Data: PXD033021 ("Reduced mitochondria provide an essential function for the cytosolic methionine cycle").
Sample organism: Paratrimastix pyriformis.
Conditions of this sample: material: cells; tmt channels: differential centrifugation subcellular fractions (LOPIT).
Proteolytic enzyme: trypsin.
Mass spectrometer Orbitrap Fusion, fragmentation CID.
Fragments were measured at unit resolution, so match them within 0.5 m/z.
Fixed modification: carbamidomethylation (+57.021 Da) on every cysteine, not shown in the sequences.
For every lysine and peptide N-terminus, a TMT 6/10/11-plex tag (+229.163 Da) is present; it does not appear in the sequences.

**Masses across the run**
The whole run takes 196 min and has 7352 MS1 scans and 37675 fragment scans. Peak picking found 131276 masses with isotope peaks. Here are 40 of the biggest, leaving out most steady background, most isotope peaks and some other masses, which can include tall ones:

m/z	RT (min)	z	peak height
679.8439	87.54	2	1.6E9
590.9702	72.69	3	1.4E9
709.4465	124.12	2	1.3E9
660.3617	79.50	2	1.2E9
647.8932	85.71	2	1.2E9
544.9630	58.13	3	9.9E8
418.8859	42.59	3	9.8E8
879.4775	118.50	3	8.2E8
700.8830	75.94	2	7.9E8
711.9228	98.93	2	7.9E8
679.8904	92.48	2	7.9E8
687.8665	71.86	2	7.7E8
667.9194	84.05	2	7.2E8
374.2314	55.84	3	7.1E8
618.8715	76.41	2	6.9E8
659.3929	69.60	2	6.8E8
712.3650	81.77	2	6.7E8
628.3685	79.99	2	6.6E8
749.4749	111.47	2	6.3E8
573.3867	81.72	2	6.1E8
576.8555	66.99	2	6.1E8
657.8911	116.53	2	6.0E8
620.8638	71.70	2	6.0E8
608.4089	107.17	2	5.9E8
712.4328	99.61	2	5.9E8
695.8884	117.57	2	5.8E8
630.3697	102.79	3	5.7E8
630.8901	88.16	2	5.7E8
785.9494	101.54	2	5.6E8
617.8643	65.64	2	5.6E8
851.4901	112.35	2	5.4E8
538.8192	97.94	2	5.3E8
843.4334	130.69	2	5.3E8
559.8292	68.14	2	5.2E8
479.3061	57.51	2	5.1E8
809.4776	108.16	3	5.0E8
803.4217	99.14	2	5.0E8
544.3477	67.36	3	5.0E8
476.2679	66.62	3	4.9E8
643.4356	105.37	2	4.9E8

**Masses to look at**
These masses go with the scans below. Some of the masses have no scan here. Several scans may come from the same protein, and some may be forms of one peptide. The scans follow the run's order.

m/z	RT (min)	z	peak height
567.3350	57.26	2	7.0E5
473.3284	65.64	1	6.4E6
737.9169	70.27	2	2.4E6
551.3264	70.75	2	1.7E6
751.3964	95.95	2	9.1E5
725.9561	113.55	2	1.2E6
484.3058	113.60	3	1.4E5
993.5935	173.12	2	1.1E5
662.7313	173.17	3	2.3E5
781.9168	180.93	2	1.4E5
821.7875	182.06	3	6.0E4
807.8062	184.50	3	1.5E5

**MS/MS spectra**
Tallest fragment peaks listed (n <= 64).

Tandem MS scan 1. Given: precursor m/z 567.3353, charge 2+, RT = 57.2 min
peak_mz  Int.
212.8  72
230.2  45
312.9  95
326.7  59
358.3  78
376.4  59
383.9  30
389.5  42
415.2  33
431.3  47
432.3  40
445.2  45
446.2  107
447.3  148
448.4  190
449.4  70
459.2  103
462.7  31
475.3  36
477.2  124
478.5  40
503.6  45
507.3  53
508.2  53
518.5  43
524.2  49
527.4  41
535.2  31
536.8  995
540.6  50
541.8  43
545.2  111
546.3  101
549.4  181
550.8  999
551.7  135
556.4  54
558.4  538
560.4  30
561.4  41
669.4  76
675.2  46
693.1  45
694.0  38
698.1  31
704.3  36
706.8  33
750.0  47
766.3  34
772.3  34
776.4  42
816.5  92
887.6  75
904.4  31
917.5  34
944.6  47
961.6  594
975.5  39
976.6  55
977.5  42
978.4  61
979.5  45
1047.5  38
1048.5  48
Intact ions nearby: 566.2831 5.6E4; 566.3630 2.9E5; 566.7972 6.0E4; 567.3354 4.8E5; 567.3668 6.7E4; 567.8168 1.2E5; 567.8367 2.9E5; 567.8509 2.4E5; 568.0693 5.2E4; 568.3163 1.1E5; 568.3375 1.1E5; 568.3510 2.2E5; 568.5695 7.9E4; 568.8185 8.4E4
Peak assignments: none made
Rank 1: no reliable match

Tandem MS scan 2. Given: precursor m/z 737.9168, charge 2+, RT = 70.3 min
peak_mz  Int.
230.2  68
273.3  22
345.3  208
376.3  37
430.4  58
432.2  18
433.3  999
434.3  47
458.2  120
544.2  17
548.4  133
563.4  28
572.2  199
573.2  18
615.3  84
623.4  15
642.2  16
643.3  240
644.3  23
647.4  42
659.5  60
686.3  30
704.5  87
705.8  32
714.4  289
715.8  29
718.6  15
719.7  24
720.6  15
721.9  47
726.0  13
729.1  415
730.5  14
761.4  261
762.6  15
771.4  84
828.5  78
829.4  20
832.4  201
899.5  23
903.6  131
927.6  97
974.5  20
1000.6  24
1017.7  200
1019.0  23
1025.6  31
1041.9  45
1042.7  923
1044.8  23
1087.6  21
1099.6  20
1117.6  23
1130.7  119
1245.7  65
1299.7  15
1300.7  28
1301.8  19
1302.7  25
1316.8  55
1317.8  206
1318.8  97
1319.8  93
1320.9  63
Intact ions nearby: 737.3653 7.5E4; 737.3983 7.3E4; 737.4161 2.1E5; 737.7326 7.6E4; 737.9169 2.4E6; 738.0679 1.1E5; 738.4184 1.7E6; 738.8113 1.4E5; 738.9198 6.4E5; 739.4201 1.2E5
Peak assignments:
345.3	y3+
458.2	y4+
643.3	y6+
832.4	b5+
1017.7	b7+
1130.7	b8+
1300.7	b10+
1000.6	b7-NH3+
572.2	b3+ or y5+
903.6	y8+ or b6+
729.1	parent-H2O++
644.3	y6+ isotope
1301.8	b10+ isotope
Rank 1: ENVLM[Oxidation]ANLVAR (likely, 65%)
From: Ring zinc finger and vwf domain family protein (PAPYR_6767, A0ABQ8UIH9), if the peptide is right

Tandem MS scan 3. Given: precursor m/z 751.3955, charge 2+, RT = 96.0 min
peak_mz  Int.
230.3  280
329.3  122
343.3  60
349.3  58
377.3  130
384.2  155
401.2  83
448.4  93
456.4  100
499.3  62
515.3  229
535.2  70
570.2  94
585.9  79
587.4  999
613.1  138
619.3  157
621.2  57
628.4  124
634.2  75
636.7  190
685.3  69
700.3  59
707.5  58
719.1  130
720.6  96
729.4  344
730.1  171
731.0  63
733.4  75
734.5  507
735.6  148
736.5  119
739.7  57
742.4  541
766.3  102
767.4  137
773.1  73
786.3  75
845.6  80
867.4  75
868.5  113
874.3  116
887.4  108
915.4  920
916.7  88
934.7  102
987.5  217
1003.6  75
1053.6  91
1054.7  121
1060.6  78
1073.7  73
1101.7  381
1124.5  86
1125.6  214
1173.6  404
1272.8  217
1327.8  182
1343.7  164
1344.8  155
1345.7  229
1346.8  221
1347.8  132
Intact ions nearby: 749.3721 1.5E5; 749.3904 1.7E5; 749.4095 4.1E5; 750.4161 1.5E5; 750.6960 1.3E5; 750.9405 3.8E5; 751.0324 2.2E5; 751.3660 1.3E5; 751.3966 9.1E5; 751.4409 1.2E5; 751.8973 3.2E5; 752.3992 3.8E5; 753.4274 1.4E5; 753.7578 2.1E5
Peak assignments:
401.2	y3+
587.4	y4+
874.3	y7+
987.5	y8+
1173.6	y10+
329.3	b1+
515.3	b3+
628.4	b4+
729.4	b5+
786.3	b6+
915.4	b7+
1101.7	b8+
1327.8	b10+
384.2	y3-NH3+
570.2	y4-NH3+
1073.7	a8+
742.4	parent-H2O++
Rank 1: VGEITGEWPER (confident, 98%)
From: Uncharacterized protein (PAPYR_10234, A0ABQ8UC36)

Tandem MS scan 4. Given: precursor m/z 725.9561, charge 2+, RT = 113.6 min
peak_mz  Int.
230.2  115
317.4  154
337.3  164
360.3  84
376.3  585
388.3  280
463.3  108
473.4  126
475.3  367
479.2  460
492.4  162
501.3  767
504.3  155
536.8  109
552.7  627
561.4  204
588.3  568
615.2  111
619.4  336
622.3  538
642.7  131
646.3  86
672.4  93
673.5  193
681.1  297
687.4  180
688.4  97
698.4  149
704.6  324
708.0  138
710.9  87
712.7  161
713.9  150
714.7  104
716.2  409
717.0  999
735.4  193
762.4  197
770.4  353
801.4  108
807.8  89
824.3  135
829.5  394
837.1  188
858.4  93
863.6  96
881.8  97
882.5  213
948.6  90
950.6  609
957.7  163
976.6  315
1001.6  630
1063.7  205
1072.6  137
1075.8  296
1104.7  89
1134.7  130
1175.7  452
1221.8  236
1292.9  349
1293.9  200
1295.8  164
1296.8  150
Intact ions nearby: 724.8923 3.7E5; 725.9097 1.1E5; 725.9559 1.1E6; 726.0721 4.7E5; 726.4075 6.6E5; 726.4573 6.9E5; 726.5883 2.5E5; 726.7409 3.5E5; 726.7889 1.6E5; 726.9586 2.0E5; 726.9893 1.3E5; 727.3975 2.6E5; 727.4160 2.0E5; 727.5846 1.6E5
Peak assignments:
376.3	y1+
475.3	y2+
622.3	y3+
735.4	y4+
863.6	y5+
950.6	y6+
1063.7	y7+
1134.7	y8+
388.3	b2+
501.3	b3+
588.3	b4+
829.5	b6+
976.6	b7+
1075.8	b8+
698.4	b5-H2O+
360.3	a2+
473.4	a3+
948.6	a7+
717.0	parent-H2O++
Rank 1: SAISQLFVK (confident, 99%)
From: Vps53 (PAPYR_3146, A0ABQ8UMX6)

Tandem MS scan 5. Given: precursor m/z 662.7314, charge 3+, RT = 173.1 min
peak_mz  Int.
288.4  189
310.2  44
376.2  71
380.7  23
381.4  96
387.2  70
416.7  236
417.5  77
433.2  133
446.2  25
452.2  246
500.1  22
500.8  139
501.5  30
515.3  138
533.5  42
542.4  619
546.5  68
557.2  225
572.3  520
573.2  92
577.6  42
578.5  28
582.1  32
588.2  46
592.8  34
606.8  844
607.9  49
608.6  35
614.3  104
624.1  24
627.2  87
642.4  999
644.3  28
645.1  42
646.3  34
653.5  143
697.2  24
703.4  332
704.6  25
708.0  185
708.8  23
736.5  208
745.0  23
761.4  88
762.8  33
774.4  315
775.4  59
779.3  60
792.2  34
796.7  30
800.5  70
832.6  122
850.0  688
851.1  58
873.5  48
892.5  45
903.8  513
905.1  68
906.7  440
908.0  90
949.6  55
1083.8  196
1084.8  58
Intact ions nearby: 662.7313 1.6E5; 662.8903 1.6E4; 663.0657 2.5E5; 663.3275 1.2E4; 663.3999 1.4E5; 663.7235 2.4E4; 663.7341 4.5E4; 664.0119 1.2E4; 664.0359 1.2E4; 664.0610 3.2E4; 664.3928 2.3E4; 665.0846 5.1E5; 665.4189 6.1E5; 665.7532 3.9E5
Peak assignments:
288.4	y2+
387.2	y3+
515.3	y4+
572.3	y5+
703.4	y6+
774.4	y7+
873.5	y8+
1083.8	y10+
542.4	y10++
501.5	b3+
614.3	b4+
761.4	b5+
381.4	b5++
832.6	b6+
903.8	b7+
500.8	b8++
557.2	b9++
606.8	b10++
642.4	b11++
708.0	b12++
736.5	b13++
800.5	b14++
850.0	b15++
906.7	b16++
573.2	y5+ isotope
704.6	y6+ isotope
775.4	y7+ isotope
1084.8	y10+ isotope
Rank 1: SIALFAAPLVAMGQVIR (confident, 99%)
From: Solute carrier family 50 (Sugar transporter) (PAPYR_9758, A0ABQ8UBM5)

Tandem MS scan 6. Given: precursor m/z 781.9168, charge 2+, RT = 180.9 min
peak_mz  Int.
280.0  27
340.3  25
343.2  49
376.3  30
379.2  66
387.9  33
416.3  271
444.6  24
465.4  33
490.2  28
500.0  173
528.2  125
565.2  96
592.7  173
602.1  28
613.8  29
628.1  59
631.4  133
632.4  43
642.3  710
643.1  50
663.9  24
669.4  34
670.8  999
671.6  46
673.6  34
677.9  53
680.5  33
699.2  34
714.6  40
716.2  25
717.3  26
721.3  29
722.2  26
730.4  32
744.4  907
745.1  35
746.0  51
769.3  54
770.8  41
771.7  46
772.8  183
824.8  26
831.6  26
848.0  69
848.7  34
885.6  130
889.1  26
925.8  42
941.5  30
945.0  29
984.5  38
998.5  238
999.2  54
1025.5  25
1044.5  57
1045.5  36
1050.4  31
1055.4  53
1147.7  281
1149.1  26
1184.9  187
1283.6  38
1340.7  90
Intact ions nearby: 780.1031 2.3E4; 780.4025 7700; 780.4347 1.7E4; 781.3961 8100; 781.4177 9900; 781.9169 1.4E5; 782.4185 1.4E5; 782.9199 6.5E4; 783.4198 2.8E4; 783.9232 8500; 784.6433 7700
Peak assignments:
280.0	y3+
379.2	y4+
565.2	y6+
1050.4	y11+
1147.7	y12+
416.3	b1+
885.6	b6+
998.5	b7+
1184.9	b9+
1283.6	b10+
1340.7	b11+
490.2	y5-H2O+
744.4	a5+
772.8	parent-H2O++
Rank 1: WPGAMLIGEVGFG (confident, 99%)
From: Uncharacterized protein (PAPYR_10234, A0ABQ8UC36)

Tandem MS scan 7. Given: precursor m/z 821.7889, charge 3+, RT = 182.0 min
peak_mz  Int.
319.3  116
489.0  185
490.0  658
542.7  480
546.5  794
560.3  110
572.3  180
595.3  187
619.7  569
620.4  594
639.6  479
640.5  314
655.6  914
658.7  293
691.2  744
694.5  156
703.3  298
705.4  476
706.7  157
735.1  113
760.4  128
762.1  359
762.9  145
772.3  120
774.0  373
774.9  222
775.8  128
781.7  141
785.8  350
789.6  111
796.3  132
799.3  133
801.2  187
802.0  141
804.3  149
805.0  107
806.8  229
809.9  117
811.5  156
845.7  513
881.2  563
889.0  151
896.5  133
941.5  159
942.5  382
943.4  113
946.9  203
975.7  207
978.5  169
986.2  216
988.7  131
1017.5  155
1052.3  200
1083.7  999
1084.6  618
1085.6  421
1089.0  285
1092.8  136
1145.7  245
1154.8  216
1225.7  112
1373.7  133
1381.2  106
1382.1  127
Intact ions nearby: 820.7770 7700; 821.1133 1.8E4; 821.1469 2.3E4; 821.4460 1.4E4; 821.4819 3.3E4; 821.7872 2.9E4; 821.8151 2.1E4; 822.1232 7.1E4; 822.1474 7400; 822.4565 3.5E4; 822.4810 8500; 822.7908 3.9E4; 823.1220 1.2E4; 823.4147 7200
Against scan 5, this peptide measures about 477.17 Da heavier. The peaks in common include scan 5's y5+, y6+ and y10+. Shifted by that mass, divided by the ion's charge: scan 5's b3+ to 978.5 (b8+ here), b9++ to 796.3 (b14++ here), b10++ to 845.7 (b15++ here), b11++ to 881.2 (b16++ here), b12++ to 946.9 (b17++ here).
Peak assignments:
572.3	y5+
703.3	y6+
1083.7	y10+
1154.8	y11+
1225.7	y12+
978.5	b8+
655.6	b11++
691.2	b12++
796.3	b14++
845.7	b15++
881.2	b16++
946.9	b17++
1089.0	b20++
1084.6	y10+ isotope
Rank 1: M[Oxidation]AMAGSIALFAAPLVAMGQVIR (possible, 55%) / MAM[Oxidation]AGSIALFAAPLVAMGQVIR (unlikely, 35%)
From: Solute carrier family 50 (Sugar transporter) (PAPYR_9758, A0ABQ8UBM5)

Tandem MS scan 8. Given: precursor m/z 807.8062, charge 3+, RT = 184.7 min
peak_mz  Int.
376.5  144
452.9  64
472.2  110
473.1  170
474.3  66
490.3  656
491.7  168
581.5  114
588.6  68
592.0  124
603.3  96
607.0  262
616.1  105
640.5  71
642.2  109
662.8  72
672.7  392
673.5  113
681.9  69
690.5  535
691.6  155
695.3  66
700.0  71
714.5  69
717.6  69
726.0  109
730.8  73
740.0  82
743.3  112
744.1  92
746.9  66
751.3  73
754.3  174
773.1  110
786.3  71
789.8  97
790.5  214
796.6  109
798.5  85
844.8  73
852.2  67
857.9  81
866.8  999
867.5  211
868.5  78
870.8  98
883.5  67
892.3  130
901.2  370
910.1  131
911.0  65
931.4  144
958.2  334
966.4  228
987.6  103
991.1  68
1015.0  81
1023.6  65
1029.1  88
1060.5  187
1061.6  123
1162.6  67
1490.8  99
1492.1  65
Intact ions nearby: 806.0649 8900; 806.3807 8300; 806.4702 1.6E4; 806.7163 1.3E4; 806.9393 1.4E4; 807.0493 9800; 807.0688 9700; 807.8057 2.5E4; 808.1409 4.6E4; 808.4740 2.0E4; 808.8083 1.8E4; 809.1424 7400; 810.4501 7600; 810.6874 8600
Peak assignments:
376.5	y1+
490.3	y2+
603.3	y3+
690.5	y4+
931.4	y6+
472.2	b2+
581.5	b9++
1490.8	b12+
910.1	b15++
1023.6	b17++
616.1	b10-H2O++
901.2	b15-H2O++
672.7	b11-H2O++ or y10-H2O++
866.8	y14++ or b14++
1060.5	y7+ or b8+
691.6	y4+ isotope
Rank 1: LEAFLGSLTSLEQLSLNK (probable, 90%)
From: Uncharacterized protein (PAPYR_10234, A0ABQ8UC36)

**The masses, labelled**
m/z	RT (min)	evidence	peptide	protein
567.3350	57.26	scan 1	unknown	-
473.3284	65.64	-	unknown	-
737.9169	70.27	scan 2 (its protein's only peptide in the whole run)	ENVLM[Oxidation]ANLVAR (uncertain)	Ring zinc finger and vwf domain family protein (A0ABQ8UIH9), if the peptide is right (rests on one peptide)
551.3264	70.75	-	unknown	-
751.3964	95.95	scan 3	VGEITGEWPER	Uncharacterized protein (A0ABQ8UC36)
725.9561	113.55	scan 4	SAISQLFVK	Vps53 (A0ABQ8UMX6)
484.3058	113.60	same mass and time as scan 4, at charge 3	SAISQLFVK	Vps53 (A0ABQ8UMX6)
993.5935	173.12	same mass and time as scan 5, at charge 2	SIALFAAPLVAMGQVIR	Solute carrier family 50 (Sugar transporter) (A0ABQ8UBM5)
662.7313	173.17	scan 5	SIALFAAPLVAMGQVIR	Solute carrier family 50 (Sugar transporter) (A0ABQ8UBM5)
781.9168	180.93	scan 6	WPGAMLIGEVGFG	Uncharacterized protein (A0ABQ8UC36)
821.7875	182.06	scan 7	M[Oxidation]AMAGSIALFAAPLVAMGQVIR (site uncertain)	Solute carrier family 50 (Sugar transporter) (A0ABQ8UBM5)
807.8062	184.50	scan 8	LEAFLGSLTSLEQLSLNK	Uncharacterized protein (A0ABQ8UC36)

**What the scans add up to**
- Scans 3, 6 and 8: 3 peptides of Uncharacterized protein (PAPYR_10234, A0ABQ8UC36). These scans cover residues 204-221, 719-729 and 734-746 of its 746 residues.
- Scans 5 and 7: 2 peptides of Solute carrier family 50 (Sugar transporter) (PAPYR_9758, A0ABQ8UBM5). These scans cover residues 147-168 of its 269 residues.